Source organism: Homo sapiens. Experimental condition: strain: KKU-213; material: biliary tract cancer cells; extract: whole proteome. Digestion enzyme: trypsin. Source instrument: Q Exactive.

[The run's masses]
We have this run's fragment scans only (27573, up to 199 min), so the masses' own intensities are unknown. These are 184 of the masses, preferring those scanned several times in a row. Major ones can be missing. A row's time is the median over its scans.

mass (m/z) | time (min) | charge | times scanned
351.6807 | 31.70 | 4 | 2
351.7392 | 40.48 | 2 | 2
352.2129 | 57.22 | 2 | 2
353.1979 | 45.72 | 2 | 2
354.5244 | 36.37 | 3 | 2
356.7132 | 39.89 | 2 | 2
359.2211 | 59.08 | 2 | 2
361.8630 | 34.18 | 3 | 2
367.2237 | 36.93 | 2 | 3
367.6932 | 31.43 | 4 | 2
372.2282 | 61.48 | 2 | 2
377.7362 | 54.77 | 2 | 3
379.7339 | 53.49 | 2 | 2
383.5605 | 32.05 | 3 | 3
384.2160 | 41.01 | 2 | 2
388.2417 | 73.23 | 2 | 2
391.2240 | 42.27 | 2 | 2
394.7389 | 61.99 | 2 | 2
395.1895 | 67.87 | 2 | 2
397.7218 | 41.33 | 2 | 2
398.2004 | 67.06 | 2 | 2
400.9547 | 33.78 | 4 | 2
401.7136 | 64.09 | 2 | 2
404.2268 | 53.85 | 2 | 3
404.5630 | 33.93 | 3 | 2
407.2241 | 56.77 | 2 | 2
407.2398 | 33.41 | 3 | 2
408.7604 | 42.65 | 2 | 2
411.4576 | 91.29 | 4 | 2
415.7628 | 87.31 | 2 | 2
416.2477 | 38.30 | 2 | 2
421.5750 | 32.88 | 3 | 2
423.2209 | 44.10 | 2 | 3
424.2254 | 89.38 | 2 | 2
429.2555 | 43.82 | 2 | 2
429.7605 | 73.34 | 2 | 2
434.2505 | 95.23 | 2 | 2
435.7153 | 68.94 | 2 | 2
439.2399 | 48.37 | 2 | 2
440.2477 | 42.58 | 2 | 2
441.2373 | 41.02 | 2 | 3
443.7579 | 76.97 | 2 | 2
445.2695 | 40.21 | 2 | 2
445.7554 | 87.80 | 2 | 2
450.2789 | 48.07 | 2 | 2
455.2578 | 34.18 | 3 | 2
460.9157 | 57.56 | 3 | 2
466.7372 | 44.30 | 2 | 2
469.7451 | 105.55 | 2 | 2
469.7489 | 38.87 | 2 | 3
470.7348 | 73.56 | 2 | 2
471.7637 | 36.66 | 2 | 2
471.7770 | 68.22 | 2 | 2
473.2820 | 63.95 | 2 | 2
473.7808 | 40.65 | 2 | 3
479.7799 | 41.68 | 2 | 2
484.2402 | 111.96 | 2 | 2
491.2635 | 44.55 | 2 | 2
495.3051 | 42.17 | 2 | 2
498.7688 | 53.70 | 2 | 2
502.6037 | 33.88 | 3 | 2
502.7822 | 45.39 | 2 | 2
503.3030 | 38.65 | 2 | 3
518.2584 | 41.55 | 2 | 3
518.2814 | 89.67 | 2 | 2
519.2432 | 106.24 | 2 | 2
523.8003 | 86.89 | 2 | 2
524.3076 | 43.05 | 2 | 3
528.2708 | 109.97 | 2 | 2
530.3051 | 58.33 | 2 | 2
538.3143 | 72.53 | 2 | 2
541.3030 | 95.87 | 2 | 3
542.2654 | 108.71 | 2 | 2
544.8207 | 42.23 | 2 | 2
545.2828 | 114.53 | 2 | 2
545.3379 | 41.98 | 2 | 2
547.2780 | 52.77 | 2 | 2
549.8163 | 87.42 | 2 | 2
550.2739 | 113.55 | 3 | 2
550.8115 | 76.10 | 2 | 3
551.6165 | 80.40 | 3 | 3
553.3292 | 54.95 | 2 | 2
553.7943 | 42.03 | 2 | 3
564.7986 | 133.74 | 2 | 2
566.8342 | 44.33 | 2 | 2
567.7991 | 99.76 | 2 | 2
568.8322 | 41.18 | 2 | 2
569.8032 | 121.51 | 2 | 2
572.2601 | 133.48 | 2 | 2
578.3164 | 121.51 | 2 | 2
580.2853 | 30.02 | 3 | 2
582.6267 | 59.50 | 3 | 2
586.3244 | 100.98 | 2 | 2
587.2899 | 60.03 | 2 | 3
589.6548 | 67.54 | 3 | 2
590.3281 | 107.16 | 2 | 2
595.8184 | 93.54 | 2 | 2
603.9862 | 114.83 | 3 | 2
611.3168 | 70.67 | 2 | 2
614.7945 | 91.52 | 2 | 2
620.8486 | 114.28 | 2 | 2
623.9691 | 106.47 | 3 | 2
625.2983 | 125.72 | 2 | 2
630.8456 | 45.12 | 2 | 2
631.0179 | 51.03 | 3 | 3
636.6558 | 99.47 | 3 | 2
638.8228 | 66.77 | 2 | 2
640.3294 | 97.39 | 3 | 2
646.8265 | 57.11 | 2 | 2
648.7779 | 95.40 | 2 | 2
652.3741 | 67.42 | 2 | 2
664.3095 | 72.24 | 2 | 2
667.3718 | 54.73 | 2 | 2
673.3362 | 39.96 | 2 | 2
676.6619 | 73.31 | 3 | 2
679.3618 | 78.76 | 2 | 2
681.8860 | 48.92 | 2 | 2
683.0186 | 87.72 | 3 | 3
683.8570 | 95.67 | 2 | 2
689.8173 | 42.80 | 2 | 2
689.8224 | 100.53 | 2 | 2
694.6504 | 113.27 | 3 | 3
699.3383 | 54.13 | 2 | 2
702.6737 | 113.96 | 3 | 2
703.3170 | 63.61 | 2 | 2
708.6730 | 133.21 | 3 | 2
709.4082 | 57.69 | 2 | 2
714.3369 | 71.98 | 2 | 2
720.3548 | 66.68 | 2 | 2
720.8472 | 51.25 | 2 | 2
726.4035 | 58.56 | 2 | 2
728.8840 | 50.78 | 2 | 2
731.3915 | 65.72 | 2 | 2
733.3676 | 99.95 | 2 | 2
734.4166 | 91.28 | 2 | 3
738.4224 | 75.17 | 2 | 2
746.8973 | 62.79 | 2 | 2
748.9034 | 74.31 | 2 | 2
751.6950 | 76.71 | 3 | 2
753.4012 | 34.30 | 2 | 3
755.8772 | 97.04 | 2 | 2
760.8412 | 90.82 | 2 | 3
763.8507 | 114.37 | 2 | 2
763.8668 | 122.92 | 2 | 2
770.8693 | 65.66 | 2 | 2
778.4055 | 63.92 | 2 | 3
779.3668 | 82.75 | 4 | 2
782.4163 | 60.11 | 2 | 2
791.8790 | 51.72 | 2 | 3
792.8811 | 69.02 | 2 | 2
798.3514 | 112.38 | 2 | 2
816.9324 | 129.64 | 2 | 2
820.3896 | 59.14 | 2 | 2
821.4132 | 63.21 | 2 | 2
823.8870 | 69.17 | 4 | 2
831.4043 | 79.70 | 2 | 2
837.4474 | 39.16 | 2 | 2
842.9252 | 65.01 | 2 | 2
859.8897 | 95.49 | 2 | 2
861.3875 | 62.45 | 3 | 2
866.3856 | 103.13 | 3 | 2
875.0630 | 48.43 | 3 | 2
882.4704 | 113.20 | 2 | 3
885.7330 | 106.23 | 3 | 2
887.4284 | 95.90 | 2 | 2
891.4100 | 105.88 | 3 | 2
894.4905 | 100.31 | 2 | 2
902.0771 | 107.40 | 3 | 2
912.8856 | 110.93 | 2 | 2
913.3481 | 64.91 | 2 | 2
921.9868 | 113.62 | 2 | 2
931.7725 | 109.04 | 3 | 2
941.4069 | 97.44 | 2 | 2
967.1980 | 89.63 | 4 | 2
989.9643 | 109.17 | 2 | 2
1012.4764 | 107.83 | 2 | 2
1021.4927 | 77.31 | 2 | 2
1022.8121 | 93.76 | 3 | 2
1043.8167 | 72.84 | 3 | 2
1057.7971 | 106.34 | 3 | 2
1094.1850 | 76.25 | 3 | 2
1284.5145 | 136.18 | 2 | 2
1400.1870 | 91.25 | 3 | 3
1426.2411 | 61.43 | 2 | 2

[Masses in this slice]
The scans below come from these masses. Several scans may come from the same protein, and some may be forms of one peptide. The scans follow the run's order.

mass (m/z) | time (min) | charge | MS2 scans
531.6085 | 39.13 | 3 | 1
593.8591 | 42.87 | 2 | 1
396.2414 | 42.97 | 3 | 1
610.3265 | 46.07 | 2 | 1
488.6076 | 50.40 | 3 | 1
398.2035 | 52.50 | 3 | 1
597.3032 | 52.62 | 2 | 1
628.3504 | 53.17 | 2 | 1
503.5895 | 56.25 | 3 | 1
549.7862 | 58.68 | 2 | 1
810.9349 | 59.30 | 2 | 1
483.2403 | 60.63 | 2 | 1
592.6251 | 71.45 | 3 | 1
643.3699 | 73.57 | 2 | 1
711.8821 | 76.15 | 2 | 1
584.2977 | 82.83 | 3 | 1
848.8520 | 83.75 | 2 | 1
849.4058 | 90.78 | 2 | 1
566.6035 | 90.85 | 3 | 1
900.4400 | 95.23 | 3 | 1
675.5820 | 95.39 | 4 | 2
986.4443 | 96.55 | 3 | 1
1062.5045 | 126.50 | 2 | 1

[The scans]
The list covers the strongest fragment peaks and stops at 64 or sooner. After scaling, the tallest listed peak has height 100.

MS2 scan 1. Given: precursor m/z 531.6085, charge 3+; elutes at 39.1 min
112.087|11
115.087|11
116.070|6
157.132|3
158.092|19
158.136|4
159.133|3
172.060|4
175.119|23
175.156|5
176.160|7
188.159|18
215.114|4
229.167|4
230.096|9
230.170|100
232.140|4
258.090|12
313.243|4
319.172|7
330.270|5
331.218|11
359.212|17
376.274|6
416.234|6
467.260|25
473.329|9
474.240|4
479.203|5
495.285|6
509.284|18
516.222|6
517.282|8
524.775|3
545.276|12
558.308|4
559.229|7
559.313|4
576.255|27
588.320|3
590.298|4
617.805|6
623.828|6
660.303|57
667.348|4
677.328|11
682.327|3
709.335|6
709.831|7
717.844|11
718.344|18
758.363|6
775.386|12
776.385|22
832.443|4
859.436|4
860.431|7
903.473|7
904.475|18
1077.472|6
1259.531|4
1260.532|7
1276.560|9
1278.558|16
Proposed peptide: (tmt)-EGEDK(tmt)PC(cam)SGR
Est. probability: 99%
Source protein: Integrin beta-4 (ITGB4, P16144)
Peaks accounted for: 112.087 is imm R-NH3 | 158.092 is y(1)-NH3 | 175.119 is y(1) | 215.114 is y(2)-NH3 | 230.170 is cleaved tag | 232.140 is y(2) | 319.172 is y(3) | 331.218 is a(1) | 359.212 is b(1) | 416.234 is b(2) | 467.260 is y(6)++ | 479.203 is y(4) | 509.284 is b(5)++ | 517.282 is a(3) | 524.775 is y(7)++ | 545.276 is b(3) | 559.229 is y(5)-NH3 | 576.255 is y(5) | 617.805 is y(9)++ | 660.303 is b(4)

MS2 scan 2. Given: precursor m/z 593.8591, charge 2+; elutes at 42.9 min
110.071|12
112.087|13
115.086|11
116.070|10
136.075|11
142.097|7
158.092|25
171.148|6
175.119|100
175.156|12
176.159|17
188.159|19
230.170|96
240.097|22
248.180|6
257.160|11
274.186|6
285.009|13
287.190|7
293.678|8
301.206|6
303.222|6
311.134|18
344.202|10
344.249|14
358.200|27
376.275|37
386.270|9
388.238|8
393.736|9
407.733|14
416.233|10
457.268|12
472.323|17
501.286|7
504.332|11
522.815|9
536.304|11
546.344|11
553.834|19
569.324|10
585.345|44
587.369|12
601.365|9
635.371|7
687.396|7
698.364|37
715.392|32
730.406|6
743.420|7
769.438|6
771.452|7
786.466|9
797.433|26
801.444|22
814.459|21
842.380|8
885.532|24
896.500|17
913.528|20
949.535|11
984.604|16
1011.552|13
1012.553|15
Proposed peptide: (tmt)-RAEEVVVR
Est. probability: 99%
Source protein: Integrin beta-4 (ITGB4, P16144)
Peaks accounted for: 112.087 is imm R-NH3 | 158.092 is y(1)-NH3 | 175.119 is y(1) | 230.170 is cleaved tag | 257.160 is y(2)-NH3 | 274.186 is y(2) | 358.200 is b(4)++ | 386.270 is b(1) | 407.733 is b(5)++ | 457.268 is b(6)++ | 472.323 is y(4) | 569.324 is b(3)-NH3 | 585.345 is precursor-NH3++ | 601.365 is y(5) | 687.396 is a(4) | 698.364 is b(4)-NH3 | 715.392 is b(4) | 730.406 is y(6) | 786.466 is a(5) | 797.433 is b(5)-NH3 | 801.444 is y(7) | 814.459 is b(5) | 885.532 is a(6) | 896.500 is b(6)-NH3 | 913.528 is b(6)

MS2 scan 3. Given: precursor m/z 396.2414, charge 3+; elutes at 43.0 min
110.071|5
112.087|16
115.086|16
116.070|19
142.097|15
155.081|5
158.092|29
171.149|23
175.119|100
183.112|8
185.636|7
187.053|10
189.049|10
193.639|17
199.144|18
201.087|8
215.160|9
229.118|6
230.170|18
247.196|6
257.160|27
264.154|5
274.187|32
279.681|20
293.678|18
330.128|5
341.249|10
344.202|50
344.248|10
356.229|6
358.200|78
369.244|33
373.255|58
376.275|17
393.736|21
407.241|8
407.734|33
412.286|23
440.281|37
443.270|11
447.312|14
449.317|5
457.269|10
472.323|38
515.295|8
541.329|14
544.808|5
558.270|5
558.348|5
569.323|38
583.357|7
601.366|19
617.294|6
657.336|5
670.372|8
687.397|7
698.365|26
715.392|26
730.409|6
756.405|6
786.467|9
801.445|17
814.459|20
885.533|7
The same neutral mass as scan 2, at another charge and at about the same time. The peaks in common include scan 2's b(5)++, b(6)++, y(1), y(2), y(4), y(5), y(6) and y(7).
Proposed peptide: (tmt)-RAEEVVVR
Est. probability: 99%
Source protein: Integrin beta-4 (ITGB4, P16144)
Peaks accounted for: 112.087 is imm R-NH3 | 158.092 is y(1)-NH3 | 171.149 is int(VV-CO) | 175.119 is y(1) | 193.639 is b(1)++ | 199.144 is int(VV) | 201.087 is int(AE) | 229.118 is int(EV) | 230.170 is cleaved tag | 257.160 is y(2)-NH3 | 274.187 is y(2) | 293.678 is b(3)++ | 330.128 is int(AEE) | 356.229 is y(3)-NH3 | 358.200 is b(4)++ | 373.255 is y(3) | 407.734 is b(5)++ | 440.281 is b(2)-NH3 | 457.269 is b(6)++ | 472.323 is y(4) | 569.323 is b(3)-NH3 | 583.357 is y(5)-H2O | 601.366 is y(5) | 687.397 is a(4) | 698.365 is b(4)-NH3 | 715.392 is b(4) | 730.409 is y(6) | 786.467 is a(5) | 801.445 is y(7) | 814.459 is b(5)

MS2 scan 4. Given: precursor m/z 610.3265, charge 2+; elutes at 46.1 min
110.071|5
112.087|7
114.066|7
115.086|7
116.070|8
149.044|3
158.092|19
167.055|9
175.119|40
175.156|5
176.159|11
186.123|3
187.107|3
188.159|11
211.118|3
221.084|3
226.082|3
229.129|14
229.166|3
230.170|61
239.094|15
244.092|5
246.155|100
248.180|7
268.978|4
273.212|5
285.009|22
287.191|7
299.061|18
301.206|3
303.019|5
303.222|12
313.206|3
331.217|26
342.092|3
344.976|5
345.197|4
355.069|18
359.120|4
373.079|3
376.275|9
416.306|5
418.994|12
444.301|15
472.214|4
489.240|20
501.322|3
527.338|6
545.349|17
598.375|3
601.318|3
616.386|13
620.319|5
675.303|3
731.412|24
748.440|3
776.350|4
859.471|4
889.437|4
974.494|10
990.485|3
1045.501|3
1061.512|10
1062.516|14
Proposed peptide: (tmt)-TLTADQDAR
Est. probability: 99%
Source protein: Integrin beta-4 (ITGB4, P16144)
Peaks accounted for: 112.087 is imm R-NH3 | 158.092 is y(1)-NH3 | 175.119 is y(1) | 229.129 is y(2)-NH3 | 230.170 is cleaved tag | 244.092 is int(DQ) | 246.155 is y(2) | 303.222 is a(1) | 331.217 is b(1) | 359.120 is int(DQD) | 416.306 is a(2) | 444.301 is b(2) | 472.214 is y(4)-NH3 | 489.240 is y(4) | 527.338 is b(3)-H2O | 545.349 is b(3) | 598.375 is b(4)-H2O | 601.318 is precursor-H2O++ | 616.386 is b(4) | 675.303 is y(6) | 731.412 is b(5) | 776.350 is y(7) | 859.471 is b(6) | 889.437 is y(8) | 974.494 is b(7)

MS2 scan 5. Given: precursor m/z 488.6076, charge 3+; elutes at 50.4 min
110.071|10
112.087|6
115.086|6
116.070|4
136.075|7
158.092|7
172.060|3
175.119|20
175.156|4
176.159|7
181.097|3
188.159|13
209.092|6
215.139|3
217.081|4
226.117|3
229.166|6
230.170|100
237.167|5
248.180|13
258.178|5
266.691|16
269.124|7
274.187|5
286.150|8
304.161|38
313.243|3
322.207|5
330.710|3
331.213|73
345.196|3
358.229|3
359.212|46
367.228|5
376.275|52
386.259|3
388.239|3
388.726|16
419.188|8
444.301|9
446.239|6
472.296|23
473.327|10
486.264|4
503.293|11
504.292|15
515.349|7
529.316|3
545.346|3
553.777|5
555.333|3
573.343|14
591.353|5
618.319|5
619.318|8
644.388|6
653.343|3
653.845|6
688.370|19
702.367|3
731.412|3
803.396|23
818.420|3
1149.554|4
Proposed peptide: (tmt)-ELTN(deam)DERK(tmt)
Est. probability: 99%
Source protein: NF-kappa-B-repressing factor (NKRF, O15226)
Peaks accounted for: 112.087 is imm R-NH3 | 215.139 is int(LT) | 217.081 is int(TN(deam)) | 230.170 is cleaved tag | 258.178 is y(2)-NH3++ | 266.691 is y(2)++ | 286.150 is int(ER) | 322.207 is y(3)-H2O++ | 331.213 is y(3)++ | 359.212 is b(1) | 376.275 is y(1) | 388.726 is y(4)++ | 444.301 is a(2) | 446.239 is y(5)++ | 472.296 is b(2) | 515.349 is y(2)-NH3 | 545.346 is a(3) | 555.333 is b(3)-H2O | 573.343 is b(3) | 644.388 is y(3)-NH3 | 688.370 is b(4) | 803.396 is b(5)

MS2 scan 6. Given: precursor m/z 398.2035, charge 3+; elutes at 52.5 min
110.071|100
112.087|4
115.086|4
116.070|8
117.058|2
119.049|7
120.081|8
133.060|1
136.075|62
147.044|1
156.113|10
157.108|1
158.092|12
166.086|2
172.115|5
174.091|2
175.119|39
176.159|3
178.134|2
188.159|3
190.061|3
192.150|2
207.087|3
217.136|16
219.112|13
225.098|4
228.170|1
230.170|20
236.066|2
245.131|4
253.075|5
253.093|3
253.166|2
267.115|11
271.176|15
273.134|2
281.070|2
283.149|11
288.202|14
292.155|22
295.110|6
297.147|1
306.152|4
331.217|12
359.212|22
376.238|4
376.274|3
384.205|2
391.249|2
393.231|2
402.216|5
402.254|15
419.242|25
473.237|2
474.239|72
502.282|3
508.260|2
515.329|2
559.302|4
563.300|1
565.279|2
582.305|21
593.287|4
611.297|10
Proposed peptide: (tmt)-EDHYMLR
Est. probability: 99%
Source protein: Integrin beta-4 (ITGB4, P16144)
Peaks accounted for: 110.071 is imm H | 112.087 is imm R-NH3 | 136.075 is imm Y | 157.108 is y(1)-H2O | 158.092 is y(1)-NH3 | 175.119 is y(1) | 217.136 is int(ML-CO) | 225.098 is int(DH-CO) | 230.170 is cleaved tag | 245.131 is int(ML) | 253.093 is int(DH) | 267.115 is int(YM-CO) | 271.176 is y(2)-NH3 | 288.202 is y(2) | 295.110 is int(YM) | 297.147 is b(3)-H2O++ | 306.152 is b(3)++ | 331.217 is a(1) | 359.212 is b(1) | 402.216 is y(3)-NH3 | 419.242 is y(3) | 474.239 is b(2) | 565.279 is y(4)-NH3 | 582.305 is y(4) | 593.287 is b(3)-H2O | 611.297 is b(3)

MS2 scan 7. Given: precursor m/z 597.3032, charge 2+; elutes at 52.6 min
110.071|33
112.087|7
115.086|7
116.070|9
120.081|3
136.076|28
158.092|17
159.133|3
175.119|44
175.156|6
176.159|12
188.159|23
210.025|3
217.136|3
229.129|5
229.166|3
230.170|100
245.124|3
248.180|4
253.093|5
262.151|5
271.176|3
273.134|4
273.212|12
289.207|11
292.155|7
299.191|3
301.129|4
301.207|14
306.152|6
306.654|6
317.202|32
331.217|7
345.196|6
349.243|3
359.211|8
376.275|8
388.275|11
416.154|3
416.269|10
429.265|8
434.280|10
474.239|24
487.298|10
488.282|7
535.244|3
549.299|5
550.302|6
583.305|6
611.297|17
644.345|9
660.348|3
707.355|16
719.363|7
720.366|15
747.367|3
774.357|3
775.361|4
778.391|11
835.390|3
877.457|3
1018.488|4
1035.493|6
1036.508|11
Proposed peptide: (tmt)-EDHYMLR with an M+1 precursor
Est. probability: 95%
Source protein: Integrin beta-4 (ITGB4, P16144)
Peaks accounted for: 110.071 is imm H | 112.087 is imm R-NH3 | 136.076 is imm Y | 158.092 is y(1)-NH3 | 175.119 is y(1) | 230.170 is cleaved tag | 271.176 is y(2)-NH3 | 331.217 is a(1) | 359.211 is b(1) | 416.154 is int(DHY) | 474.239 is b(2) | 583.305 is a(3) | 611.297 is b(3) | 719.363 is y(5) | 720.366 is y(5) isotope | 774.357 is b(4) | 775.361 is b(4) isotope | 1018.488 is b(6)

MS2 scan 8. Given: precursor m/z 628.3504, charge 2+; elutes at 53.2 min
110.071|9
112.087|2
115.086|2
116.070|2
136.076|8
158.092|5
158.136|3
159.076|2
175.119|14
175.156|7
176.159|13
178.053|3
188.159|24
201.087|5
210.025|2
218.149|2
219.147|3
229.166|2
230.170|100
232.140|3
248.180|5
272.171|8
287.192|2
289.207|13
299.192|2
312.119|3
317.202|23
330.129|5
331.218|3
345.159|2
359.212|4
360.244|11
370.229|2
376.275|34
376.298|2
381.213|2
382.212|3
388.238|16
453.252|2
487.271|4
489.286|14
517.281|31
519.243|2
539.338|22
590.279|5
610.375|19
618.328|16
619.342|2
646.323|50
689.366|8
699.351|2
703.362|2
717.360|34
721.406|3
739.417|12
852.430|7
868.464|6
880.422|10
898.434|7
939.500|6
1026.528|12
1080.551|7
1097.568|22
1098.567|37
Proposed peptide: (tmt)-SAEEAYK(tmt)
Est. probability: 99%
Source protein: NF-kappa-B-repressing factor (NKRF, O15226)
Peaks accounted for: 136.076 is imm Y | 201.087 is int(AE) | 230.170 is cleaved tag | 289.207 is a(1) | 312.119 is int(AEE-H2O) | 317.202 is b(1) | 330.129 is int(AEE) | 360.244 is a(2) | 370.229 is b(2)-H2O | 376.275 is y(1) | 388.238 is b(2) | 489.286 is a(3) | 517.281 is b(3) | 539.338 is y(2) | 610.375 is y(3) | 618.328 is a(4) | 619.342 is precursor-H2O++ | 646.323 is b(4) | 689.366 is a(5) | 699.351 is b(5)-H2O | 717.360 is b(5) | 721.406 is y(4)-H2O | 739.417 is y(4) | 852.430 is a(6) | 868.464 is y(5) | 880.422 is b(6) | 939.500 is y(6)

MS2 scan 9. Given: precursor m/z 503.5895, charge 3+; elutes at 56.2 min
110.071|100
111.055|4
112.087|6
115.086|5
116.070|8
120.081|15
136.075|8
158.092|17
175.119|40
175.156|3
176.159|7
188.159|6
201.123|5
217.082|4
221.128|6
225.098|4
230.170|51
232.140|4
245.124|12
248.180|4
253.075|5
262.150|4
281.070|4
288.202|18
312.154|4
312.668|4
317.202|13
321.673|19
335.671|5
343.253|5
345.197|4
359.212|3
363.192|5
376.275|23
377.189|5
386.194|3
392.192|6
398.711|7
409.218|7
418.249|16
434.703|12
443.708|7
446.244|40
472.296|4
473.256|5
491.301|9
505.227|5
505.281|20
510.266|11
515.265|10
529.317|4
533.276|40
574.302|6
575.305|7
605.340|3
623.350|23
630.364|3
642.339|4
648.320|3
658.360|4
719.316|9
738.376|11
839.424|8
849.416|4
Proposed peptide: (tmt)-SESHTDLTFSR
Est. probability: 99%
Source protein: NF-kappa-B-repressing factor (NKRF, O15226)
Peaks accounted for: 110.071 is imm H | 112.087 is imm R-NH3 | 120.081 is imm F | 158.092 is y(1)-NH3 | 175.119 is y(1) | 217.082 is int(ES) | 225.098 is int(SH) | 230.170 is cleaved tag | 245.124 is y(2)-NH3 | 262.150 is y(2) | 317.202 is b(1) | 335.671 is b(4)++ | 377.189 is b(5)-H2O++ | 386.194 is b(5)++ | 392.192 is y(3)-NH3 | 409.218 is y(3) | 418.249 is a(2) | 434.703 is b(6)-H2O++ | 443.708 is b(6)++ | 446.244 is b(2) | 505.281 is a(3) | 510.266 is y(4) | 515.265 is b(3)-H2O | 533.276 is b(3) | 605.340 is y(5)-H2O | 623.350 is y(5) | 738.376 is y(6) | 839.424 is y(7)

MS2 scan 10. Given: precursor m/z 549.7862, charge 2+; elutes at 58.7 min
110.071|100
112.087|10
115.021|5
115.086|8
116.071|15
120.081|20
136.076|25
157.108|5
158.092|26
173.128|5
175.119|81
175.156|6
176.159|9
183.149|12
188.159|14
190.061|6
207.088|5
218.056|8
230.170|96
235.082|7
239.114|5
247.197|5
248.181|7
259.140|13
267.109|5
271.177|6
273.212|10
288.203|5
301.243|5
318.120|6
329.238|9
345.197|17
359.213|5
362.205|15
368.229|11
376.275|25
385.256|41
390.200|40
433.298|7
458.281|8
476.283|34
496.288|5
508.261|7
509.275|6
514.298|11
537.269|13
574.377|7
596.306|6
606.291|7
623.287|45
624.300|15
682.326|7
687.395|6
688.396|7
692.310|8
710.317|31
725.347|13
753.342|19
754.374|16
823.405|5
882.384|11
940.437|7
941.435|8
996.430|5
Proposed peptide: (tmt)-DYN(deam)SLTR
Est. probability: 99%
Source protein: Integrin beta-4 (ITGB4, P16144)
Peaks accounted for: 112.087 is imm R-NH3 | 136.076 is imm Y | 157.108 is y(1)-H2O | 158.092 is y(1)-NH3 | 175.119 is y(1) | 230.170 is cleaved tag | 259.140 is y(2)-NH3 | 345.197 is b(1) | 476.283 is y(4) | 508.261 is b(2) | 623.287 is b(3) | 682.326 is a(4) | 692.310 is b(4)-H2O | 710.317 is b(4) | 754.374 is y(6) | 823.405 is b(5)

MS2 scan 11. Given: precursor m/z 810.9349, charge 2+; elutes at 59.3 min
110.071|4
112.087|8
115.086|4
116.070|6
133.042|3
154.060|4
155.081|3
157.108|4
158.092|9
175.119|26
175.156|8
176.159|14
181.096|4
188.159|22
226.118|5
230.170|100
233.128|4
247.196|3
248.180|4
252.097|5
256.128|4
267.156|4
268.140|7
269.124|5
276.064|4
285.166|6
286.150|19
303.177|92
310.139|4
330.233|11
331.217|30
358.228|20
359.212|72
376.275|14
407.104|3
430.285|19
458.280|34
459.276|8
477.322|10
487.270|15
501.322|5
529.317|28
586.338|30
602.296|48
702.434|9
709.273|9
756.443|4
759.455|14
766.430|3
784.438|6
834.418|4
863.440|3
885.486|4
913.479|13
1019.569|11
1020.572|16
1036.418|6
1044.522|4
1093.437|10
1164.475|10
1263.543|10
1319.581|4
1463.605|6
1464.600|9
Proposed peptide: (tmt)-QEDPYGPQTK(tmt)
Est. probability: 99%
Source protein: NF-kappa-B-repressing factor (NKRF, O15226)
Peaks accounted for: 230.170 is cleaved tag | 330.233 is a(1) | 358.228 is b(1) | 376.275 is y(1) | 459.276 is a(2) | 477.322 is y(2) | 487.270 is b(2) | 602.296 is b(3) | 702.434 is y(4) | 759.455 is y(5) | 1019.569 is y(7)
Likely co-fragmented peptide: (tmt)-EVAGPTEMC(cam)DQR, charge 2, m/z 811.38; its peaks: 175.119 is y(1) | 303.177 is y(2) | 458.280 is b(2) | 529.317 is b(3) | 586.338 is b(4) | 709.273 is y(5) | 784.438 is b(6) | 913.479 is b(7) | 1036.418 is y(8) | 1044.522 is b(8) | 1093.437 is y(9) | 1164.475 is y(10) | 1263.543 is y(11) | 1319.581 is b(10)

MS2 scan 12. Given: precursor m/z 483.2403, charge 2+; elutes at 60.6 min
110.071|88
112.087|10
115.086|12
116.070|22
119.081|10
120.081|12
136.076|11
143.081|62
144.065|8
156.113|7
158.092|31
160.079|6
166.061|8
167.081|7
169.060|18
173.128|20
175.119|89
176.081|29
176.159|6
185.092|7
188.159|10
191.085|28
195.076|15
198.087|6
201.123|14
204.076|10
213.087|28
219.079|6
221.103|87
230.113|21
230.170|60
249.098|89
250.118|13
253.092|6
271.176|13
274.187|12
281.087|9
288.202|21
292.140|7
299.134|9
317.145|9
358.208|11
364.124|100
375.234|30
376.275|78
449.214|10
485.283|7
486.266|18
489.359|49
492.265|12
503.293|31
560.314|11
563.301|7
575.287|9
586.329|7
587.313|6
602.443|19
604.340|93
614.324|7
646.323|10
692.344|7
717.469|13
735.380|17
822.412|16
Proposed peptide: (ac)-TSMTQSLR
Est. probability: 99%
Source protein: Acyl-coenzyme A thioesterase 13 (ACOT13, Q9NPJ3)
Peaks accounted for: 112.087 is imm R-NH3 | 116.070 is a(1) | 144.065 is b(1) | 158.092 is y(1)-NH3 | 175.119 is y(1) | 213.087 is b(2)-H2O | 271.176 is y(2)-NH3 | 288.202 is y(2) | 299.134 is int(TQS-H2O) | 317.145 is int(TQS) | 358.208 is y(3)-NH3 | 375.234 is y(3) | 485.283 is y(4)-H2O | 486.266 is y(4)-NH3 | 503.293 is y(4) | 586.329 is y(5)-H2O | 587.313 is y(5)-NH3 | 604.340 is y(5) | 735.380 is y(6) | 822.412 is y(7)

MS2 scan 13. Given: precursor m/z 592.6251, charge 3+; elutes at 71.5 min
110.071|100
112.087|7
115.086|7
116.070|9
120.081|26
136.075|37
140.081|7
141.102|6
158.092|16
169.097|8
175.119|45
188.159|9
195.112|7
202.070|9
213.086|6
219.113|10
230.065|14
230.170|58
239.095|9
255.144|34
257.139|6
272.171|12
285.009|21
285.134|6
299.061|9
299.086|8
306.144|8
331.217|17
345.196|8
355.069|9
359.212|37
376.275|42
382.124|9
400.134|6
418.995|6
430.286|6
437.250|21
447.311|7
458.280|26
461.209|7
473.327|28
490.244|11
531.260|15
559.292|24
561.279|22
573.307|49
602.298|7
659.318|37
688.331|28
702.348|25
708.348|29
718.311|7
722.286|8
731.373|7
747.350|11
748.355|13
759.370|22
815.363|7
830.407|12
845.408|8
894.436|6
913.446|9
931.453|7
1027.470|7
Proposed peptide: (tmt)-EVN(deam)EQTHFASMPR
Est. probability: 99%
Source protein: NF-kappa-B-repressing factor (NKRF, O15226)
Peaks accounted for: 110.071 is imm H | 112.087 is imm R-NH3 | 120.081 is imm F | 158.092 is y(1)-NH3 | 175.119 is y(1) | 219.113 is int(FA) | 230.170 is cleaved tag | 255.144 is y(2)-NH3 | 257.139 is int(HF-CO) | 272.171 is y(2) | 285.134 is int(HF) | 306.144 is int(FAS) | 331.217 is a(1) | 359.212 is b(1) | 430.286 is a(2) | 458.280 is b(2) | 490.244 is y(4) | 561.279 is y(5) | 573.307 is b(3) | 702.348 is b(4) | 708.348 is y(6) | 830.407 is b(5) | 845.408 is y(7) | 913.446 is b(6)-H2O | 931.453 is b(6)

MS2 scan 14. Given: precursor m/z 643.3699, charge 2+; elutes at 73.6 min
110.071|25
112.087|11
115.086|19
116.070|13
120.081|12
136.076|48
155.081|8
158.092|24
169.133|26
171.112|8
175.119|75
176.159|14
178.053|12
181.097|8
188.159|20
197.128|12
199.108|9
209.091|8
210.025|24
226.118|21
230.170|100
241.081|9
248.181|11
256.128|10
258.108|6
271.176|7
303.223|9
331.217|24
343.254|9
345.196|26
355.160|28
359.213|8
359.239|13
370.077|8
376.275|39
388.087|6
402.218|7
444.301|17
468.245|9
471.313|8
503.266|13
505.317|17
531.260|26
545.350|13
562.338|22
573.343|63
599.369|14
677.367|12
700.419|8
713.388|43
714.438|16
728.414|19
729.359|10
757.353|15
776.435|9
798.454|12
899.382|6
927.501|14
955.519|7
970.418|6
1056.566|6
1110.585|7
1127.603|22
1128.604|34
Proposed peptide: (tmt)-TLEPQELAR
Est. probability: 99%
Source protein: Ataxin-2-like protein (ATXN2L, Q8WWM7)
Peaks accounted for: 112.087 is imm R-NH3 | 158.092 is y(1)-NH3 | 175.119 is y(1) | 230.170 is cleaved tag | 303.223 is a(1) | 331.217 is b(1) | 355.160 is int(EPQ) | 359.239 is y(3) | 444.301 is b(2) | 468.245 is int(LEPQ) | 545.350 is a(3) | 573.343 is b(3) | 713.388 is y(6) | 798.454 is b(5) | 927.501 is b(6) | 955.519 is y(8)

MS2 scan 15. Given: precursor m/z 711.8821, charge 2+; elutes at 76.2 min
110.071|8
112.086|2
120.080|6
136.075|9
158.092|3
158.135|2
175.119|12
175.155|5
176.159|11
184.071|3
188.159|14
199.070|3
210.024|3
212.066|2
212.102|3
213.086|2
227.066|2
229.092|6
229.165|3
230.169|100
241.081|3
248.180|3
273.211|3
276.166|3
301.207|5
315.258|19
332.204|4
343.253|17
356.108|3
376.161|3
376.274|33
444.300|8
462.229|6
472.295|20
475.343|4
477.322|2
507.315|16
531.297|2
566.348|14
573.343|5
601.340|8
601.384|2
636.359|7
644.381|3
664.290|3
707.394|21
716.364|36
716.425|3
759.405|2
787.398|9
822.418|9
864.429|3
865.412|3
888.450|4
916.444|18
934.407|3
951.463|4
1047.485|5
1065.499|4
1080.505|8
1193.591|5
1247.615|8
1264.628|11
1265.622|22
Proposed peptide: (tmt)-LEEDAEMK(tmt)
Est. probability: 99%
Source protein: Lupus La protein (SSB, P05455)
Peaks accounted for: 230.169 is cleaved tag | 315.258 is a(1) | 343.253 is b(1) | 376.274 is y(1) | 444.300 is a(2) | 472.295 is b(2) | 507.315 is y(2) | 573.343 is a(3) | 601.340 is b(3) | 636.359 is y(3) | 707.394 is y(4) | 716.364 is b(4) | 759.405 is a(5) | 787.398 is b(5) | 822.418 is y(5) | 888.450 is a(6) | 916.444 is b(6) | 951.463 is y(6) | 1047.485 is b(7) | 1080.505 is y(7)

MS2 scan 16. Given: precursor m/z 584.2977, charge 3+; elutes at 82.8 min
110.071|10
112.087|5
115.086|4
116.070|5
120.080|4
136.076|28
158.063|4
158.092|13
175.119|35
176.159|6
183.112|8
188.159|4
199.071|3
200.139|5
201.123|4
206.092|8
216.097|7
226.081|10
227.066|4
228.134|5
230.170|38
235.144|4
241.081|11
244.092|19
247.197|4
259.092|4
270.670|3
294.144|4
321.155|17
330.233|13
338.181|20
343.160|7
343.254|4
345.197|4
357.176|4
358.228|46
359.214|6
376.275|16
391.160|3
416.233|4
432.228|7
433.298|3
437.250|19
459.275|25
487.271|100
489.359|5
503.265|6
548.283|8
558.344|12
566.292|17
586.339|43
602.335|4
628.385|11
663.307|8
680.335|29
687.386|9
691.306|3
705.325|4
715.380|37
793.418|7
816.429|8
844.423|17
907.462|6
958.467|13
Proposed peptide: (tmt)-QEVEENLNEVYR
Est. probability: 99%
Source protein: Integrin beta-4 (ITGB4, P16144)
Peaks accounted for: 112.087 is imm R-NH3 | 136.076 is imm Y | 158.092 is y(1)-NH3 | 175.119 is y(1) | 200.139 is int(NL-CO) | 216.097 is int(EN-CO) | 226.081 is int(EN-H2O) | 228.134 is int(NL) | 230.170 is cleaved tag | 241.081 is int(EE-H2O) | 244.092 is int(EN) | 259.092 is int(EE) | 321.155 is y(2)-NH3 | 330.233 is a(1) | 338.181 is y(2) | 343.160 is int(NEV) | 357.176 is int(ENL) | 358.228 is b(1) | 437.250 is y(3) | 459.275 is a(2) | 487.271 is b(2) | 548.283 is y(4)-H2O | 558.344 is a(3) | 566.292 is y(4) | 586.339 is b(3) | 663.307 is y(5)-NH3 | 680.335 is y(5) | 687.386 is a(4) | 715.380 is b(4) | 793.418 is y(6) | 816.429 is a(5) | 844.423 is b(5) | 907.462 is y(7) | 958.467 is b(6)

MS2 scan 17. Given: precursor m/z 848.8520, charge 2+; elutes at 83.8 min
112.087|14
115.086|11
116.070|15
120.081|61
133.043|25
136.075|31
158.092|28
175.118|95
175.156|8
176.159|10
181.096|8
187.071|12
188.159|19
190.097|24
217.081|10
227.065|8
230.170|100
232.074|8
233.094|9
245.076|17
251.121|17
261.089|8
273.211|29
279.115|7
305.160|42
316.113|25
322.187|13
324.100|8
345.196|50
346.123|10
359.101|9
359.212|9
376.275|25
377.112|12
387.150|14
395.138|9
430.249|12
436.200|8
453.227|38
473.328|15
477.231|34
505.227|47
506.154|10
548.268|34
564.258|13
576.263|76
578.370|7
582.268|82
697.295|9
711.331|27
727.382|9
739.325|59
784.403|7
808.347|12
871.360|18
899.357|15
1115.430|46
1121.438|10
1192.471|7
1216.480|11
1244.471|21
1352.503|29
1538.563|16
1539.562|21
Proposed peptide: (tmt)-DC(cam)AYC(cam)TDEMFR
Est. probability: 99%
Source protein: Integrin beta-4 (ITGB4, P16144)
Peaks accounted for: 112.087 is imm R-NH3 | 120.081 is imm F | 133.043 is imm C(cam) | 136.075 is imm Y | 158.092 is y(1)-NH3 | 175.118 is y(1) | 217.081 is int(TD) | 227.065 is int(DE-H2O) | 230.170 is cleaved tag | 232.074 is int(C(cam)A) | 233.094 is int(EM-CO) | 245.076 is int(DE) | 251.121 is int(MF-CO) | 261.089 is int(EM) | 279.115 is int(MF) | 305.160 is y(2)-NH3 | 322.187 is y(2) | 324.100 is int(YC(cam)) | 345.196 is b(1) | 346.123 is int(TDE) | 359.101 is int(C(cam)TD-H2O) | 377.112 is int(C(cam)TD) | 395.138 is int(C(cam)AY) | 436.200 is y(3)-NH3 | 453.227 is y(3) | 477.231 is a(2) | 505.227 is b(2) | 506.154 is int(C(cam)TDE) | 548.268 is a(3) | 564.258 is y(4)-H2O | 576.263 is b(3) | 582.268 is y(4) | 697.295 is y(5) | 711.331 is a(4) | 739.325 is b(4) | 871.360 is a(5) | 899.357 is b(5) | 1115.430 is b(7) | 1121.438 is y(8) | 1192.471 is y(9) | 1216.480 is a(8) | 1244.471 is b(8) | 1352.503 is y(10)

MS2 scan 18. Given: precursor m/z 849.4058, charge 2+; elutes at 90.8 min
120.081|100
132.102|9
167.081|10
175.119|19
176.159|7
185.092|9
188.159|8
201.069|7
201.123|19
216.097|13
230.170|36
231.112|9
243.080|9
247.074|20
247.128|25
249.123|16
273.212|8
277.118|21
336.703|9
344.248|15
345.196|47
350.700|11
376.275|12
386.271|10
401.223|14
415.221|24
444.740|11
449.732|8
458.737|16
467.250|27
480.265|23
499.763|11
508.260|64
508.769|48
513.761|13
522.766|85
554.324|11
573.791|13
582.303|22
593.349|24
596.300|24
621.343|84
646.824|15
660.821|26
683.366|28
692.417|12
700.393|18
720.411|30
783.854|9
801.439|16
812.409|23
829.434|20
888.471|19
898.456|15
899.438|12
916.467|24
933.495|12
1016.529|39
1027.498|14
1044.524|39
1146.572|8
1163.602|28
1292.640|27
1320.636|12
Proposed peptide: (tmt)-RAGGEESQFEMDI
Est. probability: 99%
Source protein: Eukaryotic translation initiation factor 4E-binding protein 1 (EIF4EBP1, Q13541)
Peaks accounted for: 120.081 is imm F | 132.102 is y(1) | 230.170 is cleaved tag | 247.128 is y(2) | 386.271 is b(1) | 415.221 is b(6)++ | 449.732 is b(7)-H2O++ | 458.737 is b(7)++ | 513.761 is b(8)-H2O++ | 522.766 is b(8)++ | 554.324 is b(4)-NH3 | 596.300 is b(9)++ | 660.821 is b(10)++ | 683.366 is b(5)-NH3 | 700.393 is b(5) | 783.854 is b(12)++ | 801.439 is a(6) | 812.409 is b(6)-NH3 | 829.434 is b(6) | 888.471 is a(7) | 898.456 is b(7)-H2O | 899.438 is b(7)-NH3 | 916.467 is b(7) | 1016.529 is a(8) | 1027.498 is b(8)-NH3 | 1044.524 is b(8) | 1292.640 is a(10) | 1320.636 is b(10)

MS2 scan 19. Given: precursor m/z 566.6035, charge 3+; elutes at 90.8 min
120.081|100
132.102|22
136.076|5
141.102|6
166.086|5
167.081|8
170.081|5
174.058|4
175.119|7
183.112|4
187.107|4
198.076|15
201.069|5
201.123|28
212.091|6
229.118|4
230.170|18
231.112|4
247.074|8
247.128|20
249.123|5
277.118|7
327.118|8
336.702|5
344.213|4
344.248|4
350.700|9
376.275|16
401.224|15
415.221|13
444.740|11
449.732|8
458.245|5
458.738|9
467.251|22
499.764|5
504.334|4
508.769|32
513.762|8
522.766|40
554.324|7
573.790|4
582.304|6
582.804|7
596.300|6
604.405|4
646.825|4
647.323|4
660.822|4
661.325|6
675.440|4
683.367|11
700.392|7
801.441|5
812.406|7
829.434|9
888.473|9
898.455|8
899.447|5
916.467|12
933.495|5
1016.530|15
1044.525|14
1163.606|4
The same neutral mass as scan 18, in a different charge state and at about the same time. Shared peaks include that scan's b(7), b(7)++, b(8), b(8)++, b(9)++, b(10)++, y(1) and y(2).
Proposed peptide: (tmt)-RAGGEESQFEMDI
Est. probability: 99%
Source protein: Eukaryotic translation initiation factor 4E-binding protein 1 (EIF4EBP1, Q13541)
Peaks accounted for: 120.081 is imm F | 132.102 is y(1) | 229.118 is y(2)-H2O | 230.170 is cleaved tag | 247.074 is int(MD) | 247.128 is y(2) | 249.123 is int(FE-CO) | 277.118 is int(FE) | 350.700 is b(5)++ | 415.221 is b(6)++ | 449.732 is b(7)-H2O++ | 458.738 is b(7)++ | 513.762 is b(8)-H2O++ | 522.766 is b(8)++ | 554.324 is b(4)-NH3 | 596.300 is b(9)++ | 660.822 is b(10)++ | 661.325 is b(10)++ isotope | 683.367 is b(5)-NH3 | 700.392 is b(5) | 801.441 is a(6) | 812.406 is b(6)-NH3 | 829.434 is b(6) | 888.473 is a(7) | 898.455 is b(7)-H2O | 899.447 is b(7)-NH3 | 916.467 is b(7) | 1016.530 is a(8) | 1044.525 is b(8)

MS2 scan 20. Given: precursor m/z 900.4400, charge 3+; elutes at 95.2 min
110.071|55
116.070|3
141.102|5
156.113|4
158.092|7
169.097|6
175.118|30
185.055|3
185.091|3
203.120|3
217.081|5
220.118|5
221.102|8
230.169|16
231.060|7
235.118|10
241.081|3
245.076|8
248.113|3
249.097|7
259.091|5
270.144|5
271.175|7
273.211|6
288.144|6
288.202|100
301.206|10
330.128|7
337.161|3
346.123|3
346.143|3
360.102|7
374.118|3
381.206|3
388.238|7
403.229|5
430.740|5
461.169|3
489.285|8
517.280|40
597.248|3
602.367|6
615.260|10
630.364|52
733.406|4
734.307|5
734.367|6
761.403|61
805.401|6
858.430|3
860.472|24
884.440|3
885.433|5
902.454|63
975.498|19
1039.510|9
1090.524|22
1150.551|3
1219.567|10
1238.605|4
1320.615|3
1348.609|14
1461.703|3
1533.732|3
Proposed peptide: (tmt)-ASEIMVDDEELAQHPATTEDIR
Est. probability: 99%
Source protein: pre-rRNA 2'-O-ribose RNA methyltransferase FTSJ3 (FTSJ3, Q8IY81)
Peaks accounted for: 110.071 is imm H | 141.102 is int(PA-CO) | 158.092 is y(1)-NH3 | 169.097 is int(PA) | 175.118 is y(1) | 217.081 is int(SE) | 230.169 is cleaved tag | 231.060 is int(DD) | 235.118 is int(HP) | 241.081 is int(EE-H2O) | 245.076 is int(DE) | 259.091 is int(EE) | 270.144 is int(PAT) | 271.175 is y(2)-NH3 | 273.211 is a(1) | 288.202 is y(2) | 301.206 is b(1) | 330.128 is int(VDD) | 337.161 is int(AQH) | 346.123 is int(TED) | 346.143 is int(MVD) | 360.102 is int(DDE) | 374.118 is int(DEE) | 388.238 is b(2) | 403.229 is y(3) | 461.169 is int(MVDD) | 489.285 is a(3) | 517.280 is b(3) | 602.367 is a(4) | 615.260 is int(PATTED) | 630.364 is b(4) | 733.406 is a(5) | 734.367 is y(6) | 761.403 is b(5) | 805.401 is y(7) | 860.472 is b(6) | 884.440 is y(8)-H2O | 885.433 is y(8)-NH3 | 902.454 is y(8) | 975.498 is b(7) | 1039.510 is y(9) | 1090.524 is b(8) | 1150.551 is y(10)-NH3 | 1219.567 is b(9) | 1238.605 is y(11) | 1320.615 is a(10) | 1348.609 is b(10) | 1461.703 is b(11)

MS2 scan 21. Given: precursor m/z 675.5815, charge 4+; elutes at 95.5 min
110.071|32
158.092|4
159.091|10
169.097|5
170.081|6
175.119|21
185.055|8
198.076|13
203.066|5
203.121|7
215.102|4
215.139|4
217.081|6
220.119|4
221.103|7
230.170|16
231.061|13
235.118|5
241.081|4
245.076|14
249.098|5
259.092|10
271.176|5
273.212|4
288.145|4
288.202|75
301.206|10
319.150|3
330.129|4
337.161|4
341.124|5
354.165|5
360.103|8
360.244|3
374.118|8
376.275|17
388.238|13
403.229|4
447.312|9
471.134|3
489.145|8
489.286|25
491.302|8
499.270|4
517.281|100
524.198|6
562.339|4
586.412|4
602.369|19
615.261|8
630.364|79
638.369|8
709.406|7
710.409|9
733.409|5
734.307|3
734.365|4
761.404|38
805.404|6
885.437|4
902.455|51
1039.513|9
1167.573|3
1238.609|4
The same neutral mass as scan 20, at another charge and at about the same time. Recurring here: scan 20's y(1), y(2), y(3), y(6), y(7), y(8), y(9) and y(11).
Proposed peptide: (tmt)-ASEIMVDDEELAQHPATTEDIR
Est. probability: 99%
Source protein: pre-rRNA 2'-O-ribose RNA methyltransferase FTSJ3 (FTSJ3, Q8IY81)
Peaks accounted for: 110.071 is imm H | 158.092 is y(1)-NH3 | 169.097 is int(PA) | 175.119 is y(1) | 203.066 is int(DD-CO) | 215.102 is int(VD) | 217.081 is int(SE) | 230.170 is cleaved tag | 231.061 is int(DD) | 235.118 is int(HP) | 241.081 is int(EE-H2O) | 245.076 is int(DE) | 259.092 is int(EE) | 271.176 is y(2)-NH3 | 273.212 is a(1) | 288.202 is y(2) | 301.206 is b(1) | 330.129 is int(VDD) | 337.161 is int(AQH) | 360.103 is int(DDE) | 360.244 is a(2) | 374.118 is int(DEE) | 388.238 is b(2) | 403.229 is y(3) | 489.145 is int(DDEE) | 489.286 is a(3) | 499.270 is b(3)-H2O | 517.281 is b(3) | 602.369 is a(4) | 615.261 is int(PATTED) | 630.364 is b(4) | 733.409 is a(5) | 734.365 is y(6) | 761.404 is b(5) | 805.404 is y(7) | 885.437 is y(8)-NH3 | 902.455 is y(8) | 1039.513 is y(9) | 1167.573 is y(10) | 1238.609 is y(11)

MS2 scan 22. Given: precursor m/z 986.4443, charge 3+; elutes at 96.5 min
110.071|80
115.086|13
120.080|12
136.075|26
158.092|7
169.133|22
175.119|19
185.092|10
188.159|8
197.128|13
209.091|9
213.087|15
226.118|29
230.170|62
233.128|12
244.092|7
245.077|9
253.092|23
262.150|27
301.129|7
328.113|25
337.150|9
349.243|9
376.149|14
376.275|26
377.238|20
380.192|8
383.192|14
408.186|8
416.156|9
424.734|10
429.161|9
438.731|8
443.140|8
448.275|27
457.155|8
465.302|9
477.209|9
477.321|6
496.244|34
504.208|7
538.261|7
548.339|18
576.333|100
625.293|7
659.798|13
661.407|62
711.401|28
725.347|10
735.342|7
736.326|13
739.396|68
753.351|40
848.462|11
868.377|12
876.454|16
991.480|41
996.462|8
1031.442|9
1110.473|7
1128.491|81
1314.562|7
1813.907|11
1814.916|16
Proposed peptide: (tmt)-FAQYHDPDDEPVADPYDQSFESR
Est. probability: 99%
Source protein: Mitogen-activated protein kinase 14 (MAPK14, Q16539)
Peaks accounted for: 110.071 is imm H | 120.080 is imm F | 136.075 is imm Y | 158.092 is y(1)-NH3 | 169.133 is int(PV-CO) | 175.119 is y(1) | 185.092 is int(DP-CO) | 197.128 is int(PV) | 213.087 is int(DP) | 230.170 is cleaved tag | 244.092 is int(DQ) | 245.077 is int(DE) | 253.092 is int(HD) | 262.150 is y(2) | 301.129 is int(YH) | 328.113 is int(DPD) | 349.243 is a(1) | 376.149 is int(DPY) | 377.238 is b(1) | 383.192 is int(PVAD) | 416.156 is int(YHD) | 438.731 is b(5)++ | 443.140 is int(DPDD) | 448.275 is b(2) | 457.155 is int(PDDE) | 496.244 is b(6)++ | 504.208 is int(PYDQ) | 538.261 is y(4) | 548.339 is a(3) | 576.333 is b(3) | 625.293 is y(5) | 659.798 is b(9)++ | 711.401 is a(4) | 735.342 is y(6)-H2O | 736.326 is y(6)-NH3 | 739.396 is b(4) | 753.351 is y(6) | 848.462 is a(5) | 868.377 is y(7) | 876.454 is b(5) | 991.480 is b(6) | 1031.442 is y(8) | 1110.473 is y(9)-H2O | 1128.491 is y(9) | 1314.562 is y(11)

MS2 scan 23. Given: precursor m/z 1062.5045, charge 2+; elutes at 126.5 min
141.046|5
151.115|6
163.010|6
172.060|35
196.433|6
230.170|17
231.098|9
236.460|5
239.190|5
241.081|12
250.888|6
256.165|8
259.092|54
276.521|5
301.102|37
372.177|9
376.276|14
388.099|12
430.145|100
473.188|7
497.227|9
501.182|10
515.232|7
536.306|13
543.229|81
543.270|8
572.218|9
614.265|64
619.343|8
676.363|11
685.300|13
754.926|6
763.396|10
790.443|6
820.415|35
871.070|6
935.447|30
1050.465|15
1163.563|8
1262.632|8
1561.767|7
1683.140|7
Proposed peptide: not identified

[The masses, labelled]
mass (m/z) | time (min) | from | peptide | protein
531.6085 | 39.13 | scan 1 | (tmt)-EGEDK(tmt)PC(cam)SGR | ITGB4
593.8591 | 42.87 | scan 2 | (tmt)-RAEEVVVR | ITGB4
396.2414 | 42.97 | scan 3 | (tmt)-RAEEVVVR | ITGB4
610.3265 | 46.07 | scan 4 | (tmt)-TLTADQDAR | ITGB4
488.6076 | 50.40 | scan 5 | (tmt)-ELTN(deam)DERK(tmt) | NKRF
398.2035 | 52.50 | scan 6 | (tmt)-EDHYMLR | ITGB4
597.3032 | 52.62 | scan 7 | (tmt)-EDHYMLR with an M+1 precursor | ITGB4
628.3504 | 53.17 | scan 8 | (tmt)-SAEEAYK(tmt) | NKRF
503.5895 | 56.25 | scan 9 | (tmt)-SESHTDLTFSR | NKRF
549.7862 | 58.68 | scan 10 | (tmt)-DYN(deam)SLTR | ITGB4
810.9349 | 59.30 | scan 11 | (tmt)-QEDPYGPQTK(tmt) | NKRF
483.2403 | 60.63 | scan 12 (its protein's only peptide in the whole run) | (ac)-TSMTQSLR | ACOT13 (rests on one peptide)
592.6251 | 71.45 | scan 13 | (tmt)-EVN(deam)EQTHFASMPR | NKRF
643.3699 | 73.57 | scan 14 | (tmt)-TLEPQELAR | ATXN2L
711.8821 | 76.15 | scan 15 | (tmt)-LEEDAEMK(tmt) | SSB
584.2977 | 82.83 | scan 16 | (tmt)-QEVEENLNEVYR | ITGB4
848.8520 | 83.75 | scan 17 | (tmt)-DC(cam)AYC(cam)TDEMFR | ITGB4
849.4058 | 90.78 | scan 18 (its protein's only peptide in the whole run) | (tmt)-RAGGEESQFEMDI | EIF4EBP1 (rests on one peptide)
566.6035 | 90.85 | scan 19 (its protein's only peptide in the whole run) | (tmt)-RAGGEESQFEMDI | EIF4EBP1 (rests on one peptide)
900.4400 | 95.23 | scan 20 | (tmt)-ASEIMVDDEELAQHPATTEDIR | FTSJ3
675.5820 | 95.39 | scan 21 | (tmt)-ASEIMVDDEELAQHPATTEDIR | FTSJ3
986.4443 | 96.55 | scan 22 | (tmt)-FAQYHDPDDEPVADPYDQSFESR | MAPK14
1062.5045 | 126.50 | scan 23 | not assigned | -

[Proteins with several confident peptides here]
- Scans 1, 2, 3, 4, 6, 7, 10, 16 and 17: 7 peptides of Integrin beta-4 (ITGB4, P16144). These scans cover residues 47-57, 506-515, 663-670, 759-765, 845-856, 922-930 and 1491-1497 of its 1822 residues.
- Scans 5, 8, 9, 11 and 13: 5 peptides of NF-kappa-B-repressing factor (NKRF, O15226). These scans cover residues 72-94, 540-546 and 616-634 of its 690 residues.